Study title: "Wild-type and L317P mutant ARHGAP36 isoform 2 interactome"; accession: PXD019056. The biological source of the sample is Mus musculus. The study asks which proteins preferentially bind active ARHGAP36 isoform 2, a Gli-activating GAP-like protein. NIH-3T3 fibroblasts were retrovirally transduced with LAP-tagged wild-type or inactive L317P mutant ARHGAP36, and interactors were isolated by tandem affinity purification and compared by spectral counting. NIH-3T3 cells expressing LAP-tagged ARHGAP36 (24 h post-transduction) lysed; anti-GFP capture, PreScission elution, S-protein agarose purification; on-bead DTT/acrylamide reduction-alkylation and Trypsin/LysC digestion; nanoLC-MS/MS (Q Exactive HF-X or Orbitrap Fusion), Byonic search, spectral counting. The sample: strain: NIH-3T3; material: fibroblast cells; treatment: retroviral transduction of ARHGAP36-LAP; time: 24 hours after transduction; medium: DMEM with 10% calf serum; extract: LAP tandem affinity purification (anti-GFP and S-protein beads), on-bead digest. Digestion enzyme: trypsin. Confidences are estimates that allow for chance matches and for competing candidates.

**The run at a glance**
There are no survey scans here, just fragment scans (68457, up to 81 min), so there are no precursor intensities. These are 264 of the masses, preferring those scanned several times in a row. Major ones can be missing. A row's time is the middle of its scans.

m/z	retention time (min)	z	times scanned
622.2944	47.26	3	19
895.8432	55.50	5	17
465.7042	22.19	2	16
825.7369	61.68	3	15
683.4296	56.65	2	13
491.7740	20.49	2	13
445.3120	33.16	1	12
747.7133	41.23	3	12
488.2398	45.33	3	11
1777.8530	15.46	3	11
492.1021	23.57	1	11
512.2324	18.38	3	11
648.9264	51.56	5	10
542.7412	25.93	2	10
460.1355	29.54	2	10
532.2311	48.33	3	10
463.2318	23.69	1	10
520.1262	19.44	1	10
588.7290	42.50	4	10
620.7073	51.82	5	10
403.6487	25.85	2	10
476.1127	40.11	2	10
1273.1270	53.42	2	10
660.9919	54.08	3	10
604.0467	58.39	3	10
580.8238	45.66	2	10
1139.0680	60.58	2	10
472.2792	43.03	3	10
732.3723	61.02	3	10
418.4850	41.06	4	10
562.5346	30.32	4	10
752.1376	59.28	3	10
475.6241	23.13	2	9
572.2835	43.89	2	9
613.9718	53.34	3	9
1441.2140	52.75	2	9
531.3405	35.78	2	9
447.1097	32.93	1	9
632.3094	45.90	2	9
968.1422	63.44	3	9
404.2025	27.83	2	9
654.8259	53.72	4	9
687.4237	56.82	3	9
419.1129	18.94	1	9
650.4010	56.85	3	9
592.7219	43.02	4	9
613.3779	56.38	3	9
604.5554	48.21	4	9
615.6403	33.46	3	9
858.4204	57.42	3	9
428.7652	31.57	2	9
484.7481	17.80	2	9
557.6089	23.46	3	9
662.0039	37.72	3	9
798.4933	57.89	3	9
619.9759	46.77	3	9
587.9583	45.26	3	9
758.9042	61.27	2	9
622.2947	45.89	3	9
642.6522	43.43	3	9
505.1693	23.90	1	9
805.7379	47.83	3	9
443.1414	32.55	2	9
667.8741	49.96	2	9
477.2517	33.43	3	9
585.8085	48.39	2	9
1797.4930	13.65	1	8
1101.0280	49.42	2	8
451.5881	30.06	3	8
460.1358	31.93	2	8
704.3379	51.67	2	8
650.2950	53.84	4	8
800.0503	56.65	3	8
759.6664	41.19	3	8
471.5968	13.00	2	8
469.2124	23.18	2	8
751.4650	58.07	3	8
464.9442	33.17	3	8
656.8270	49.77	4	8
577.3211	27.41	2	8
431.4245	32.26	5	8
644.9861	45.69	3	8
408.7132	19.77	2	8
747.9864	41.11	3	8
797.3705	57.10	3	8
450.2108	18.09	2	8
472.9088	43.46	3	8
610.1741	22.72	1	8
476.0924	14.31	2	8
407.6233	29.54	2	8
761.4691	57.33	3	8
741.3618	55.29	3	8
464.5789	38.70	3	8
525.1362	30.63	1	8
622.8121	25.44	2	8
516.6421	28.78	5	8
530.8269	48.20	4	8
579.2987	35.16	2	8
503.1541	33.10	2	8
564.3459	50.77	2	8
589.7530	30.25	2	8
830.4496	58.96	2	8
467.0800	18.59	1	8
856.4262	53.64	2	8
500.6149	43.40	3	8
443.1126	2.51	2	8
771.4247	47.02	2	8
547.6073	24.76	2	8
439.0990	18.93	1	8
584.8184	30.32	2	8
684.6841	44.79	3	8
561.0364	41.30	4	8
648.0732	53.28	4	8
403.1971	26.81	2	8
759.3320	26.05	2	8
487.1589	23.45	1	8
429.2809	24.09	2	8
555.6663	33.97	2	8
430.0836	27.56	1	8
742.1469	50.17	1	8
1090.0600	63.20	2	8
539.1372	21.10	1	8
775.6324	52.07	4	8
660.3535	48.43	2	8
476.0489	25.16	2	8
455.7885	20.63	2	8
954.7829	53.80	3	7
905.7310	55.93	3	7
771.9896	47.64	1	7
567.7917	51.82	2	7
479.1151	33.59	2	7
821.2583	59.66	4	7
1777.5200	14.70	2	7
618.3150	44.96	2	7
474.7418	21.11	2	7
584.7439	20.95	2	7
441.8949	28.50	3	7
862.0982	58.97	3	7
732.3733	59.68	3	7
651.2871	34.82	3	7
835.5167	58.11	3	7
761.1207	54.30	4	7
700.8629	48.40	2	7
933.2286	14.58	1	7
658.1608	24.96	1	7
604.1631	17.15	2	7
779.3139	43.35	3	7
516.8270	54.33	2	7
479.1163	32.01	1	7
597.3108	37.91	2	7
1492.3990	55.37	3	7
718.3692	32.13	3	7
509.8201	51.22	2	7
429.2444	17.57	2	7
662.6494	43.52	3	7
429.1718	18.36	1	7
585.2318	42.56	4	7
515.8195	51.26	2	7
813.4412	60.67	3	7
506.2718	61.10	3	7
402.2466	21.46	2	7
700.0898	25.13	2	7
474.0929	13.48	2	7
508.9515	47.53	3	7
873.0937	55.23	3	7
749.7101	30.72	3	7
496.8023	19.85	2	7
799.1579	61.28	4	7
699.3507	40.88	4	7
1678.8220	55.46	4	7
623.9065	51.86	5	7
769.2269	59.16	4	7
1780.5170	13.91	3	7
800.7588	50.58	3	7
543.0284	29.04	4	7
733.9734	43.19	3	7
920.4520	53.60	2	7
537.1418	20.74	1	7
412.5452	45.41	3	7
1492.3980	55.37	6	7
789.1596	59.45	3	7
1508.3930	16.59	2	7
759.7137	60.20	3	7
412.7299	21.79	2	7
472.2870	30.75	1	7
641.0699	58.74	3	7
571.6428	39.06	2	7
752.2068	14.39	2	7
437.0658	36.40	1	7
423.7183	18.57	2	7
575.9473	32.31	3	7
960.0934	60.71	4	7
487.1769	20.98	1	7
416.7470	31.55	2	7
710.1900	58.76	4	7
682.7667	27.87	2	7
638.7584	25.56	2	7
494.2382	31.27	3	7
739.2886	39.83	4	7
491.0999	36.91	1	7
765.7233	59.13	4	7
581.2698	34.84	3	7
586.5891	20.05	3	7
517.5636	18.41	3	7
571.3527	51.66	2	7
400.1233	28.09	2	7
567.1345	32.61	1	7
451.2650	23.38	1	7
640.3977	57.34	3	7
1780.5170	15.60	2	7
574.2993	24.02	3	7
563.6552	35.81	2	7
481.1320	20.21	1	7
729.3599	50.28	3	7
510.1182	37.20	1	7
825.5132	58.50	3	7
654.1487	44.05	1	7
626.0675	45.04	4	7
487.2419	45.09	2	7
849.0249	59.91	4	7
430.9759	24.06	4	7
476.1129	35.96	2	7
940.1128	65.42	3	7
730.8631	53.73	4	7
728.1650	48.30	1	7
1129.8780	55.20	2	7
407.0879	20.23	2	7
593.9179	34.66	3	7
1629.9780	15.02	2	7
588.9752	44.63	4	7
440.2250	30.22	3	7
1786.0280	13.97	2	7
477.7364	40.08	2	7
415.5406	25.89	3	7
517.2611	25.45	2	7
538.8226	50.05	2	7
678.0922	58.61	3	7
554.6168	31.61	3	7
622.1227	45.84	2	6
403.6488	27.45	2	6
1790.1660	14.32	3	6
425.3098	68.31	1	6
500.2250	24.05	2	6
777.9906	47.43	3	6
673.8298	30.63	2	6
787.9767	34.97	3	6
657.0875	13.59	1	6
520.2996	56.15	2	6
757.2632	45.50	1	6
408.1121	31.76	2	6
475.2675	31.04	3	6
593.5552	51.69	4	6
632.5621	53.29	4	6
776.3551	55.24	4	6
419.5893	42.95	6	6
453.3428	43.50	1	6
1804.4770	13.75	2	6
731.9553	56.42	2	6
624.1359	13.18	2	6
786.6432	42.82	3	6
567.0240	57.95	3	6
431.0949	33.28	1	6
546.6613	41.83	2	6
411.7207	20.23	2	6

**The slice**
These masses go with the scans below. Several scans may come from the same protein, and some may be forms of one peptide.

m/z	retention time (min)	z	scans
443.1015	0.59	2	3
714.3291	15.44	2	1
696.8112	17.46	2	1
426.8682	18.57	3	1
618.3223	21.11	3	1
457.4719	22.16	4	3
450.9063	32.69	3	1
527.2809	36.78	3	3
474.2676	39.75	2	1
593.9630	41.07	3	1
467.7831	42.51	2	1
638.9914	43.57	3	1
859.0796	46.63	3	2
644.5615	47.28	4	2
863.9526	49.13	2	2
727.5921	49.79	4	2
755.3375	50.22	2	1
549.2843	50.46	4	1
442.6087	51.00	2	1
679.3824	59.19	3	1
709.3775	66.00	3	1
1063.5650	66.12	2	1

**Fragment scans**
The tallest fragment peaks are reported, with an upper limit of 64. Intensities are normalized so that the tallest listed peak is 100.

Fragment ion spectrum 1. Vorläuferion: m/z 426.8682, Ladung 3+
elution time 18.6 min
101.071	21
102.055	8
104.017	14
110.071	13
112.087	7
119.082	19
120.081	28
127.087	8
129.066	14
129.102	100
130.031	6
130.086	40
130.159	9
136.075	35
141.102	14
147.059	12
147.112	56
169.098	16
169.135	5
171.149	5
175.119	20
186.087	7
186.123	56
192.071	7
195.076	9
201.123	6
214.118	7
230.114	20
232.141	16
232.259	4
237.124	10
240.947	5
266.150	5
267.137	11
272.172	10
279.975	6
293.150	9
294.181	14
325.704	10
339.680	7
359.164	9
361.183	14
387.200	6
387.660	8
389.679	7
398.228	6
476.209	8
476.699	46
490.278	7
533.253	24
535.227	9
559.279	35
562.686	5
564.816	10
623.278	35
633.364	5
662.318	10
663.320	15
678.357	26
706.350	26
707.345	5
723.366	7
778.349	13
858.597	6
Peak annotations:
175.12	y1
232.14	y2
361.18	y3
535.23	y4
663.32	y5
778.35	y6
389.68	y6²⁺
476.70	y7²⁺
533.25	y8²⁺
214.12	b2
186.12	a2
102.06	E immonium
112.09	R-NH3 immonium
Interpretation: NVIC[Propionamide]DKC[Propionamide]EGR (confidence 99%)
Source protein: DnaJ homolog subfamily A member 1 (Dnaja1, P63037)

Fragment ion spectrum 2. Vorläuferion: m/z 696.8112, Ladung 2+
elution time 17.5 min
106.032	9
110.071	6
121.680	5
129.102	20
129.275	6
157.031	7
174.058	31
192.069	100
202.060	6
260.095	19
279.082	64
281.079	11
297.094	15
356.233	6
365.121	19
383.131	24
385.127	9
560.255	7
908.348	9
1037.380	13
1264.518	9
Peak annotations:
560.26	y4
908.35	y6
1037.38	y7
1264.52	y10
356.23	b4
Interpretation: KGAVEC[Propionamide]C[Propionamide]PNC[Propionamide]R (confidence 90%)
Source protein: DnaJ homolog subfamily A member 1 (Dnaja1, P63037)

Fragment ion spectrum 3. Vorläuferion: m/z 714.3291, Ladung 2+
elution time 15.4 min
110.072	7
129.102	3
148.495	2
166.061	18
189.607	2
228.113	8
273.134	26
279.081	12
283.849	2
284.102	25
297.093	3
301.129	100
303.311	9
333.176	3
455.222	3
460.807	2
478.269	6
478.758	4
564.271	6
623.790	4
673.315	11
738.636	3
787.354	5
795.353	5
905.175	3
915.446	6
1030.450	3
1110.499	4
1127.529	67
Peak annotations:
333.18	y3
673.32	y6
787.35	y7
915.45	y8
1127.53	y10
564.27	y10²⁺
301.13	b2
129.10	y1-H2O
1110.50	y10-NH3
623.79	y11-H2O²⁺
273.13	a2
455.22	PDKN internal
110.07	H immonium
Interpretation: YHPDKNPNEGEK (confidence 90%)
Source protein: DnaJ homolog subfamily A member 1 (Dnaja1, P63037)

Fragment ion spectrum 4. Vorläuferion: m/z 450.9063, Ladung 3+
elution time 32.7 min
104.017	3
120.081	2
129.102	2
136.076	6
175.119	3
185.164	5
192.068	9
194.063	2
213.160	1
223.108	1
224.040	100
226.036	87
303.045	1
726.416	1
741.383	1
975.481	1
Peak annotations:
741.38	y7
975.48	y9
213.16	b2
129.10	y1-H2O
185.16	a2
120.08	F immonium
136.08	Y immonium
Interpretation: IVYSFSSHVSPK (confidence 90%)
Source protein: Protocadherin 18 (Pcdh18, Q8VHR0)

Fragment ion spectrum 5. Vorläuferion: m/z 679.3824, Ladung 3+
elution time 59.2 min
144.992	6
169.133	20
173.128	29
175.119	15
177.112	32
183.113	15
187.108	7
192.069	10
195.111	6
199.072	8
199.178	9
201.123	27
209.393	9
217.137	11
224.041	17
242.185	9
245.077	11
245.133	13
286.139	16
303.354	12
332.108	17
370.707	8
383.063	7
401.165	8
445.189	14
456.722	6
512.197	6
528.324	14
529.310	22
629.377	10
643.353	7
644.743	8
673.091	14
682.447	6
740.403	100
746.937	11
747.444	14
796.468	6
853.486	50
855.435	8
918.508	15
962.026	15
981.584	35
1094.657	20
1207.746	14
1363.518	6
Peak annotations:
175.12	y1
529.31	y5
643.35	y6
740.40	y7
370.71	y7²⁺
853.49	y8
981.58	y9
1094.66	y10
1207.75	y11
746.94	y14²⁺
796.47	y15²⁺
918.51	y17²⁺
962.03	y18²⁺
201.12	b2
445.19	b4
183.11	b2-H2O
173.13	a2
242.19	LK internal
245.08	ED internal
286.14	DVA internal
332.11	SED internal
401.17	DVAD internal
747.44	y14²⁺ 13C
Interpretation: LSEDVADVLLKLPNPSAVR (confidence 99%)
Source protein: Protocadherin 18 (Pcdh18, Q8VHR0)

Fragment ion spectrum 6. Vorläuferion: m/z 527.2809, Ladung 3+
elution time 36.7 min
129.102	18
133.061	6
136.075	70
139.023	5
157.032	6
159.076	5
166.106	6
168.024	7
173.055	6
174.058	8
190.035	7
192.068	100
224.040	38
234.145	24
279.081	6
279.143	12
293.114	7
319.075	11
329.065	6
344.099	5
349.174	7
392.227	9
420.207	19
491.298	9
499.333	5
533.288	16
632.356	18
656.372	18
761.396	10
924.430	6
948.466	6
Peak annotations:
234.15	y2
349.17	y3
420.21	y4
533.29	y5
632.36	y6
761.40	y7
656.37	b6
948.47	b8
129.10	y1-H2O
136.08	Y immonium
Interpretation: KQISQAYEVLADSK (confidence 99%)
Source protein: DnaJ homolog subfamily A member 1 (Dnaja1, P63037)

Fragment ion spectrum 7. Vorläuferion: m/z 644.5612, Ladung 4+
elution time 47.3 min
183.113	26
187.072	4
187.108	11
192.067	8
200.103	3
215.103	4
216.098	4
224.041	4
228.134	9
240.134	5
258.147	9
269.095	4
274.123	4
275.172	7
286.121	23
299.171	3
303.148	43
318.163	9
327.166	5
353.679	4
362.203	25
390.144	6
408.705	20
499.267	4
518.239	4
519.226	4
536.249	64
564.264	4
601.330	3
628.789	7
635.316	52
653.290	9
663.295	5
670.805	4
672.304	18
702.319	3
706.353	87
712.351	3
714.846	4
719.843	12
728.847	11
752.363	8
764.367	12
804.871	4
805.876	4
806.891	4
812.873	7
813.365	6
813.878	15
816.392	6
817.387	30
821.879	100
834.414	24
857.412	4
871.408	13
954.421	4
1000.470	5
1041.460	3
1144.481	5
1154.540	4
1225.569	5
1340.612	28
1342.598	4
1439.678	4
Peak annotations:
275.17	y2
362.20	y3
536.25	y4
635.32	y5
318.16	y5²⁺
706.35	y6
353.68	y6²⁺
834.41	y7
303.15	b2
499.27	b4
564.26	b9²⁺
628.79	b10²⁺
672.30	b11²⁺
728.85	b12²⁺
764.37	b13²⁺
821.88	b14²⁺
871.41	b15²⁺
258.15	y2-NH3
518.24	y4-H2O
519.23	y4-NH3
817.39	y7-NH3
408.71	y7-H2O²⁺
286.12	b2-NH3
663.30	b11-H2O²⁺
719.84	b12-H2O²⁺
812.87	b14-H2O²⁺
813.37	b14-NH3²⁺
187.07	AD internal
187.11	DV-CO internal
200.10	QA internal
215.10	DV internal
216.10	NT internal
228.13	VQ internal
274.12	VC[Propionamide] internal
299.17	VQA internal
390.14	C[Propionamide]SQ internal
Interpretation: C[Propionamide]KPVNTFEHESLADVQAVC[Propionamide]SQK (confidence 75%)

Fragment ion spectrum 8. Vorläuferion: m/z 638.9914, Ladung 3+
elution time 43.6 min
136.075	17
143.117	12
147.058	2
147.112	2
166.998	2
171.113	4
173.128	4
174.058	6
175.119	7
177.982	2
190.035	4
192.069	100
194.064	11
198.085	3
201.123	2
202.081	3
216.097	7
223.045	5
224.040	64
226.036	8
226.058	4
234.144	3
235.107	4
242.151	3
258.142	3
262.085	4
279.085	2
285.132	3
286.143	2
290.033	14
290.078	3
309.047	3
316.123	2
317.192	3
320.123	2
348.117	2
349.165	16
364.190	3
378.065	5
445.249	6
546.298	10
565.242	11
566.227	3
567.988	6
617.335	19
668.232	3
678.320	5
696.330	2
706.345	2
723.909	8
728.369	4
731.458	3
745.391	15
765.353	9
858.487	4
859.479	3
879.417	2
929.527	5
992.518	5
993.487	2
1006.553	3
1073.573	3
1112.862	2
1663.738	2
Peak annotations:
175.12	y1
317.19	y3
445.25	y4
546.30	y5
617.34	y6
745.39	y7
858.49	y8
1073.57	y10
171.11	b2
728.37	y7-NH3
364.19	y7-H2O²⁺
696.33	b7-NH3
143.12	a2
Interpretation: GINSNNLESQLQATQAAR (confidence 99%)
Source protein: Importin subunit alpha-1 (Kpna2, P52293)

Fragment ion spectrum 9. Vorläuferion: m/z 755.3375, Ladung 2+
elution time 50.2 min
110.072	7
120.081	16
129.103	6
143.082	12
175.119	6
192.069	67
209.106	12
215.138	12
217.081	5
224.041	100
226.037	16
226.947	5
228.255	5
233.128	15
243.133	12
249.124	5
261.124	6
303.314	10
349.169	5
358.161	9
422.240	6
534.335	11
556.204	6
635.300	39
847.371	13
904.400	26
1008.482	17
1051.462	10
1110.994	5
Peak annotations:
175.12	y1
635.30	y5
847.37	y7
904.40	y8
1051.46	y9
243.13	b2
358.16	b3
215.14	a2
120.08	F immonium
Interpretation: LEDTFGPDPTMMR (confidence 99%)
Source protein: CCN family member 2 (Ccn2, P29268)

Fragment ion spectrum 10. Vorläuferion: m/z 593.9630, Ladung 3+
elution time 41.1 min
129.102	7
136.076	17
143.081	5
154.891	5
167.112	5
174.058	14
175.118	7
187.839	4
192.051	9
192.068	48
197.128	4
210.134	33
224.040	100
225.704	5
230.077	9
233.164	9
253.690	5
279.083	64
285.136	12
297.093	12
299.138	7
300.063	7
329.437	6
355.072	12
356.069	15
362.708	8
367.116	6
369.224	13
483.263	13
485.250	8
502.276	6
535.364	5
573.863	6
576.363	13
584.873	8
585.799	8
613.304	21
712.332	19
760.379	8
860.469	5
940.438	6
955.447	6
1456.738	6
Peak annotations:
175.12	y1
369.22	y3
483.26	y4
712.33	y6
940.44	y8
285.14	b2
485.25	b4
613.30	b5
955.45	b8
Interpretation: HFTVQINDINDNPPR (confidence 99%)
Source protein: Protocadherin 18 (Pcdh18, Q8VHR0)

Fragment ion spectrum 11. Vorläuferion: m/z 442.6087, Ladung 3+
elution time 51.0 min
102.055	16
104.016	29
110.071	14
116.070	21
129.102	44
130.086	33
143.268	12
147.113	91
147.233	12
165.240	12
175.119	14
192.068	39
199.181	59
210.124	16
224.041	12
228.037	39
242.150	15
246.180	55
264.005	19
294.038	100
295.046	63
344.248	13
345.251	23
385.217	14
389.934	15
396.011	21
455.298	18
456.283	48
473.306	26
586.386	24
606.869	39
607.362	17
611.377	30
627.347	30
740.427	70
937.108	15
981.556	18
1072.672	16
Peak annotations:
147.11	y1
246.18	y2
345.25	y3
473.31	y4
586.39	y5
606.87	y10²⁺
611.38	b5
740.43	b6
981.56	b8
129.10	y1-H2O
130.09	y1-NH3
455.30	y4-H2O
456.28	y4-NH3
199.18	a2
242.15	LQ internal
385.22	RID internal
102.06	E immonium
Interpretation: LLRIDELQVVK (confidence 99%)
Source protein: E3 ubiquitin-protein ligase UBR5 (Ubr5, Q80TP3)

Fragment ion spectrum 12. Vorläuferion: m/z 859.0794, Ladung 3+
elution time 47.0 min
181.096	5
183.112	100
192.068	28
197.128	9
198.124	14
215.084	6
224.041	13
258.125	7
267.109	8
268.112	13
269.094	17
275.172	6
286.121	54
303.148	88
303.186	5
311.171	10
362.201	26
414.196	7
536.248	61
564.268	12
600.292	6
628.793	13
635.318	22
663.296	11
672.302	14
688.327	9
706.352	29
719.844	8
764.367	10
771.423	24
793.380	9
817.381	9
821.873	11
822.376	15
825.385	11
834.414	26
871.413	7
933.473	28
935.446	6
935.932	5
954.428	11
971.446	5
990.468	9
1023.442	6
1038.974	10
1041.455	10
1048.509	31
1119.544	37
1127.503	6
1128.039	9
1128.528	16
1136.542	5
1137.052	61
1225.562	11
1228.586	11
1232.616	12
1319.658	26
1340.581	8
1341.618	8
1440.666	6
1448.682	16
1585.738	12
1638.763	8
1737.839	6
Peak annotations:
275.17	y2
362.20	y3
536.25	y4
635.32	y5
706.35	y6
834.41	y7
933.47	y8
1048.51	y9
1119.54	y10
1232.62	y11
1319.66	y12
1448.68	y13
1585.74	y14
793.38	y14²⁺
1038.97	y18²⁺
1137.05	y20²⁺
303.15	b2
990.47	b8
564.27	b9²⁺
628.79	b10²⁺
672.30	b11²⁺
764.37	b13²⁺
821.87	b14²⁺
871.41	b15²⁺
935.45	b16²⁺
817.38	y7-NH3
1128.04	y20-H2O²⁺
1128.53	y20-NH3²⁺
286.12	b2-NH3
663.30	b11-H2O²⁺
719.84	b12-H2O²⁺
197.13	PV internal
267.11	EH internal
311.17	PVN internal
414.20	ADVQ internal
688.33	PVNTFE internal
822.38	b14²⁺ 13C
Interpretation: C[Propionamide]KPVNTFEHESLADVQAVC[Propionamide]SQK (confidence 75%)

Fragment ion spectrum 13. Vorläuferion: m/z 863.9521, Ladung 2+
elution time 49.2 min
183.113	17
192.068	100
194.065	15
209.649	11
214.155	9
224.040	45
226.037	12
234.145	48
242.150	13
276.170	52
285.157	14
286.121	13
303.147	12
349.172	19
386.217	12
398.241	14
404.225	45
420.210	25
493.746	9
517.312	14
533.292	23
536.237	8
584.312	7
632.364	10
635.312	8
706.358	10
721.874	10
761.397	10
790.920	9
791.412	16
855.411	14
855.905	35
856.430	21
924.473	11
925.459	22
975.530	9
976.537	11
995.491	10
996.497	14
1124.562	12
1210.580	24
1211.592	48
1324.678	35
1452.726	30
Compared with scan 6, the neutral mass is about 147.07 Da heavier. Shared peaks include that scan's y2, y3, y4, y5, y6 and y7.
Peak annotations:
234.15	y2
349.17	y3
420.21	y4
533.29	y5
632.36	y6
761.40	y7
924.47	y8
995.49	y9
1210.58	y11
276.17	b2
404.23	b3
517.31	b4
386.22	b3-H2O
Interpretation: FKQISQAYEVLADSK (confidence 99%)
Source protein: DnaJ homolog subfamily A member 1 (Dnaja1, P63037)

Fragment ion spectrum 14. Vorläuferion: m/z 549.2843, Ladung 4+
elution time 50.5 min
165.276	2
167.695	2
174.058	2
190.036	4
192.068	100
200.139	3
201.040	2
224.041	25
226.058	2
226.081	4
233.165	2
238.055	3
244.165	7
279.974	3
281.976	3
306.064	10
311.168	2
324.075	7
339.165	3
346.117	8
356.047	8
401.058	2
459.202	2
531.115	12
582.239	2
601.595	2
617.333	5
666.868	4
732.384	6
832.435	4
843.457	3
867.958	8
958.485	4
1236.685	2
Peak annotations:
244.17	y2
843.46	y7
958.49	y8
617.33	y10²⁺
666.87	y11²⁺
732.38	y12²⁺
832.44	y14²⁺
867.96	y15²⁺
346.12	b3
459.20	b4
Interpretation: C[Propionamide]GNIASIMVFKDVNTREPK via the M+1 peak (confidence 99%)
Source protein: Serine/threonine-protein phosphatase 6 catalytic subunit (Ppp6c, Q9CQR6)

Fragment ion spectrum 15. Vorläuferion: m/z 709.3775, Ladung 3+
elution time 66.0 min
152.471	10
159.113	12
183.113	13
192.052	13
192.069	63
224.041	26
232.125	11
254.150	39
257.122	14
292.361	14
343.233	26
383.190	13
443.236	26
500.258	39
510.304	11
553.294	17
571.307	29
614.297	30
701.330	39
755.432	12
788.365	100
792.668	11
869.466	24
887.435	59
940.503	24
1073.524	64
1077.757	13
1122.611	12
Peak annotations:
443.24	y4
500.26	y5
614.30	y6
701.33	y7
788.37	y8
887.44	y9
1073.52	y11
571.31	b6
755.43	b8
869.47	b9
940.50	b10
183.11	b2-H2O
254.15	b3-H2O
553.29	b6-H2O
1122.61	b12-H2O
257.12	ANA internal
Interpretation: LSAVEAIANAISVVSSNGPGNR (confidence 99%)
Source protein: E3 ubiquitin-protein ligase UBR5 (Ubr5, Q80TP3)

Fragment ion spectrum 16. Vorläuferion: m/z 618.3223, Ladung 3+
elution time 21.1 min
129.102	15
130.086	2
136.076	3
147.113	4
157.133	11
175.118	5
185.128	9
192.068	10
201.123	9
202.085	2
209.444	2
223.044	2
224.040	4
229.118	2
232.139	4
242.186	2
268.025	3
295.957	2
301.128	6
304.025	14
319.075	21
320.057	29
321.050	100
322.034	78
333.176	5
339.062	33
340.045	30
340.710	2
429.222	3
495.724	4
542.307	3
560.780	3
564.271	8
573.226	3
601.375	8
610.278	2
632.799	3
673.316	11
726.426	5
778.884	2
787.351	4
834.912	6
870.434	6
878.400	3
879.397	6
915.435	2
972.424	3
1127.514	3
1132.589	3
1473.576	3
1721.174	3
Compared with scan 3, the neutral mass is about 425.30 Da heavier. Recurring here: scan 3's y3, y6, y7, y8, y10 and y10²⁺. Moved by the same mass: scan 3's b2 to 726.43 (b6 here).
Peak annotations:
147.11	y1
333.18	y3
673.32	y6
787.35	y7
915.44	y8
1127.51	y10
564.27	y10²⁺
632.80	y11²⁺
834.91	y14²⁺
870.43	y15²⁺
185.13	b2
726.43	b6
129.10	y1-H2O
130.09	y1-NH3
157.13	a2
136.08	Y immonium
Interpretation: LALKYHPDKNPNEGEK (confidence 99%)
Source protein: DnaJ homolog subfamily A member 1 (Dnaja1, P63037)

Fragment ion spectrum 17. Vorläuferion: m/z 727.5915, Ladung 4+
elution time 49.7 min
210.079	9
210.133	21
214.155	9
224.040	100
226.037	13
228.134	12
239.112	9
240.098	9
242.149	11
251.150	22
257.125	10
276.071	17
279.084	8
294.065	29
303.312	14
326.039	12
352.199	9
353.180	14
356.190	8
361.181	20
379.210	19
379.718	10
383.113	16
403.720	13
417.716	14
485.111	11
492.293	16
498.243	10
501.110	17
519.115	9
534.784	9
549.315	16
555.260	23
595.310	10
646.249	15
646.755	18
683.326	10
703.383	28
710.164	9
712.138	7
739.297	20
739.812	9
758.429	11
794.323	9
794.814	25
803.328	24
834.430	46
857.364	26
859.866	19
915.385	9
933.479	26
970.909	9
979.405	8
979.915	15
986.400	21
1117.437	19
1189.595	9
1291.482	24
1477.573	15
Peak annotations:
361.18	y3
498.24	y4
555.26	y5
683.33	y6
857.36	y7
986.40	y8
1117.44	y9
1291.48	y10
646.25	y10²⁺
1477.57	y12
739.30	y12²⁺
803.33	y13²⁺
859.87	y14²⁺
251.15	b2
379.21	b3
492.29	b4
549.32	b5
703.38	b7
352.20	b7²⁺
834.43	b8
417.72	b8²⁺
933.48	b9
1189.60	b11
595.31	b11²⁺
794.32	y13-H2O²⁺
794.81	y13-NH3²⁺
915.39	y15-NH3²⁺
979.41	y16-NH3²⁺
214.16	QI-CO internal
228.13	VQ internal
242.15	QI internal
257.13	QQ internal
356.19	VQQ internal
646.76	y10²⁺ 13C
979.92	y16-NH3²⁺ 13C
Interpretation: IHQIGPGMVQQIQSVC[Propionamide]MEC[Propionamide]QGHGER (confidence 99%)
Source protein: DnaJ homolog subfamily A member 1 (Dnaja1, P63037)

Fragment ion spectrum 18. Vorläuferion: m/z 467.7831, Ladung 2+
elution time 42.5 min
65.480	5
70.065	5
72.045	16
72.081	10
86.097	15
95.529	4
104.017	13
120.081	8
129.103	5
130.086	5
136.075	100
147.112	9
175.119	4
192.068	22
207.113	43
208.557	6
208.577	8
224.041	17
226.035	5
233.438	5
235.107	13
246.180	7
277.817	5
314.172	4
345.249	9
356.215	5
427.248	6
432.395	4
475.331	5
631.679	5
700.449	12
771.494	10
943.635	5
Peak annotations:
147.11	y1
246.18	y2
345.25	y3
771.49	y7
235.11	b2
129.10	y1-H2O
130.09	y1-NH3
207.11	a2
314.17	AEL internal
356.22	ELI internal
72.08	V immonium
86.10	L/I immonium
136.08	Y immonium
Interpretation: YAELIVVK (confidence 98%)
Source protein: Protocadherin 18 (Pcdh18, Q8VHR0)

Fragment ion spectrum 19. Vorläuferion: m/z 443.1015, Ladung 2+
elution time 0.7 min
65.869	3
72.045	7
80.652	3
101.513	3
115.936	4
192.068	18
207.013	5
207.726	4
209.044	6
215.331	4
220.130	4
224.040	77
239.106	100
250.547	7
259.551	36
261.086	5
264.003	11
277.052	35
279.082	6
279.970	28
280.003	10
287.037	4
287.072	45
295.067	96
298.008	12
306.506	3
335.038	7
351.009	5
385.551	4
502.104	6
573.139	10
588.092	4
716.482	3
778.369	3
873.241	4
Peak annotations: no assignments
Interpretation: none found

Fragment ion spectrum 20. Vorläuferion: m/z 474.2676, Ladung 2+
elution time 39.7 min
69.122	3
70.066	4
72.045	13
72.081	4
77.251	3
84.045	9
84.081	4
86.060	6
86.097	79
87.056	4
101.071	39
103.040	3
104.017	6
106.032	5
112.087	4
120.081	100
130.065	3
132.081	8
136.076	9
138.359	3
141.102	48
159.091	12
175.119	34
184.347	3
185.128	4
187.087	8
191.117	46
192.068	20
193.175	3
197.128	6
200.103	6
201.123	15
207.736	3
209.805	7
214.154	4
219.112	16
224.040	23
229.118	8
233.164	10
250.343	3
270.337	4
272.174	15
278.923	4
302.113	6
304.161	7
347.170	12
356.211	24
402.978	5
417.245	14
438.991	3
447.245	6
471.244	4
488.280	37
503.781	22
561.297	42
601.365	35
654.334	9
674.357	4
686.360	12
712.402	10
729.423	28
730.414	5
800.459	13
Peak annotations:
175.12	y1
304.16	y2
417.25	y3
488.28	y4
601.37	y5
729.42	y6
800.46	y7
219.11	b2
347.17	b3
712.40	y6-NH3
356.21	y6-H2O²⁺
191.12	a2
185.13	LA internal
200.10	AQ internal
84.05	E-H2O immonium
86.10	L/I immonium
101.07	Q immonium
112.09	R-NH3 immonium
120.08	F immonium
Interpretation: FAQLALER (confidence 99%)
Source protein: E3 ubiquitin-protein ligase UBR5 (Ubr5, Q80TP3)

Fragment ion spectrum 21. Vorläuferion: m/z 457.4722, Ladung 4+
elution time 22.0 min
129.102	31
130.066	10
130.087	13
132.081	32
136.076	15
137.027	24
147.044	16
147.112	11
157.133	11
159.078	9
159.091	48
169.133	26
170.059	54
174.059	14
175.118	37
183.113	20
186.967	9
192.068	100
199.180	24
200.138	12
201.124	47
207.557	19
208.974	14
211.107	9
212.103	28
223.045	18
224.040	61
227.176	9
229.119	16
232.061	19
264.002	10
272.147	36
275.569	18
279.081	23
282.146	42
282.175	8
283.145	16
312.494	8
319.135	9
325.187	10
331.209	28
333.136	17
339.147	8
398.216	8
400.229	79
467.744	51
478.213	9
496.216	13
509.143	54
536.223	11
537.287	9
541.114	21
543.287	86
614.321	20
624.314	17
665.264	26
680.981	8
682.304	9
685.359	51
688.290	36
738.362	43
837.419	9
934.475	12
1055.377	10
Peak annotations:
175.12	y1
400.23	y3
537.29	y4
624.31	y5
738.36	y6
934.48	y8
467.74	y8²⁺
478.21	b4-H2O
159.09	W immonium
Interpretation: WATHGEPNPVNSHPQR (confidence 99%)
Source protein: Glutamine--fructose-6-phosphate aminotransferase [isomerizing] 1 (Gfpt1, P47856)

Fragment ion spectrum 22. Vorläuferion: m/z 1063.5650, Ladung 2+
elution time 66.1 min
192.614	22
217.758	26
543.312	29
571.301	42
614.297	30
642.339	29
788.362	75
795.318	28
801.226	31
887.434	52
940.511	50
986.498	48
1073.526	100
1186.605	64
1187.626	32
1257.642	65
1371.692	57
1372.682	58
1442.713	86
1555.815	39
Same neutral mass as scan 15, in a different charge state and at about the same time. The peaks in common include scan 15's b6, b10, y6, y8, y9 and y11.
Peak annotations:
614.30	y6
788.36	y8
887.43	y9
986.50	y10
1073.53	y11
1186.61	y12
1257.64	y13
1371.69	y14
1442.71	y15
1555.82	y16
571.30	b6
940.51	b10
543.31	a6
Interpretation: LSAVEAIANAISVVSSNGPGNR (confidence 90%)
Source protein: E3 ubiquitin-protein ligase UBR5 (Ubr5, Q80TP3)

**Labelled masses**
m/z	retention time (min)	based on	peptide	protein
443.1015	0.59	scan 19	unlabelled	-
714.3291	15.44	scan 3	YHPDKNPNEGEK	Dnaja1
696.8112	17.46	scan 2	KGAVEC[Propionamide]C[Propionamide]PNC[Propionamide]R	Dnaja1
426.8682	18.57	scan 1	NVIC[Propionamide]DKC[Propionamide]EGR	Dnaja1
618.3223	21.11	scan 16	LALKYHPDKNPNEGEK	Dnaja1
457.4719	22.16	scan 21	WATHGEPNPVNSHPQR	Gfpt1
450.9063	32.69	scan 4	IVYSFSSHVSPK	Pcdh18
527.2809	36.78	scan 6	KQISQAYEVLADSK	Dnaja1
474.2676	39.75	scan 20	FAQLALER	Ubr5
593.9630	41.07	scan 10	HFTVQINDINDNPPR	Pcdh18
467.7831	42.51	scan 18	YAELIVVK	Pcdh18
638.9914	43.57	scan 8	GINSNNLESQLQATQAAR	Kpna2
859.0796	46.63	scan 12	C[Propionamide]KPVNTFEHESLADVQAVC[Propionamide]SQK (uncertain)	-
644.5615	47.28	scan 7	C[Propionamide]KPVNTFEHESLADVQAVC[Propionamide]SQK (uncertain)	-
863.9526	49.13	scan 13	FKQISQAYEVLADSK	Dnaja1
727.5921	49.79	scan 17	IHQIGPGMVQQIQSVC[Propionamide]MEC[Propionamide]QGHGER	Dnaja1
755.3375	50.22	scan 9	LEDTFGPDPTMMR	Ccn2
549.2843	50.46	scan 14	C[Propionamide]GNIASIMVFKDVNTREPK via the M+1 peak	Ppp6c
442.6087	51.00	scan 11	LLRIDELQVVK	Ubr5
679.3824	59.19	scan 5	LSEDVADVLLKLPNPSAVR	Pcdh18
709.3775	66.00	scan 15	LSAVEAIANAISVVSSNGPGNR	Ubr5
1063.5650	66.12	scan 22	LSAVEAIANAISVVSSNGPGNR	Ubr5

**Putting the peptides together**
- Scans 1, 2, 3, 6, 13, 16 and 17: 7 peptides of DnaJ homolog subfamily A member 1 (Dnaja1, P63037). These scans cover residues 29-59, 131-140, 144-154 and 162-186 of its 397 residues.
- Scans 4, 5, 10 and 18: 4 peptides of Protocadherin 18 (Pcdh18, Q8VHR0). These scans cover residues 47-65, 195-202, 281-292 and 450-464 of its 1134 residues.
- Scans 11, 15, 20 and 22: 3 peptides of E3 ubiquitin-protein ligase UBR5 (Ubr5, Q80TP3). These scans cover residues 704-714, 950-971 and 1318-1325 of its 2792 residues.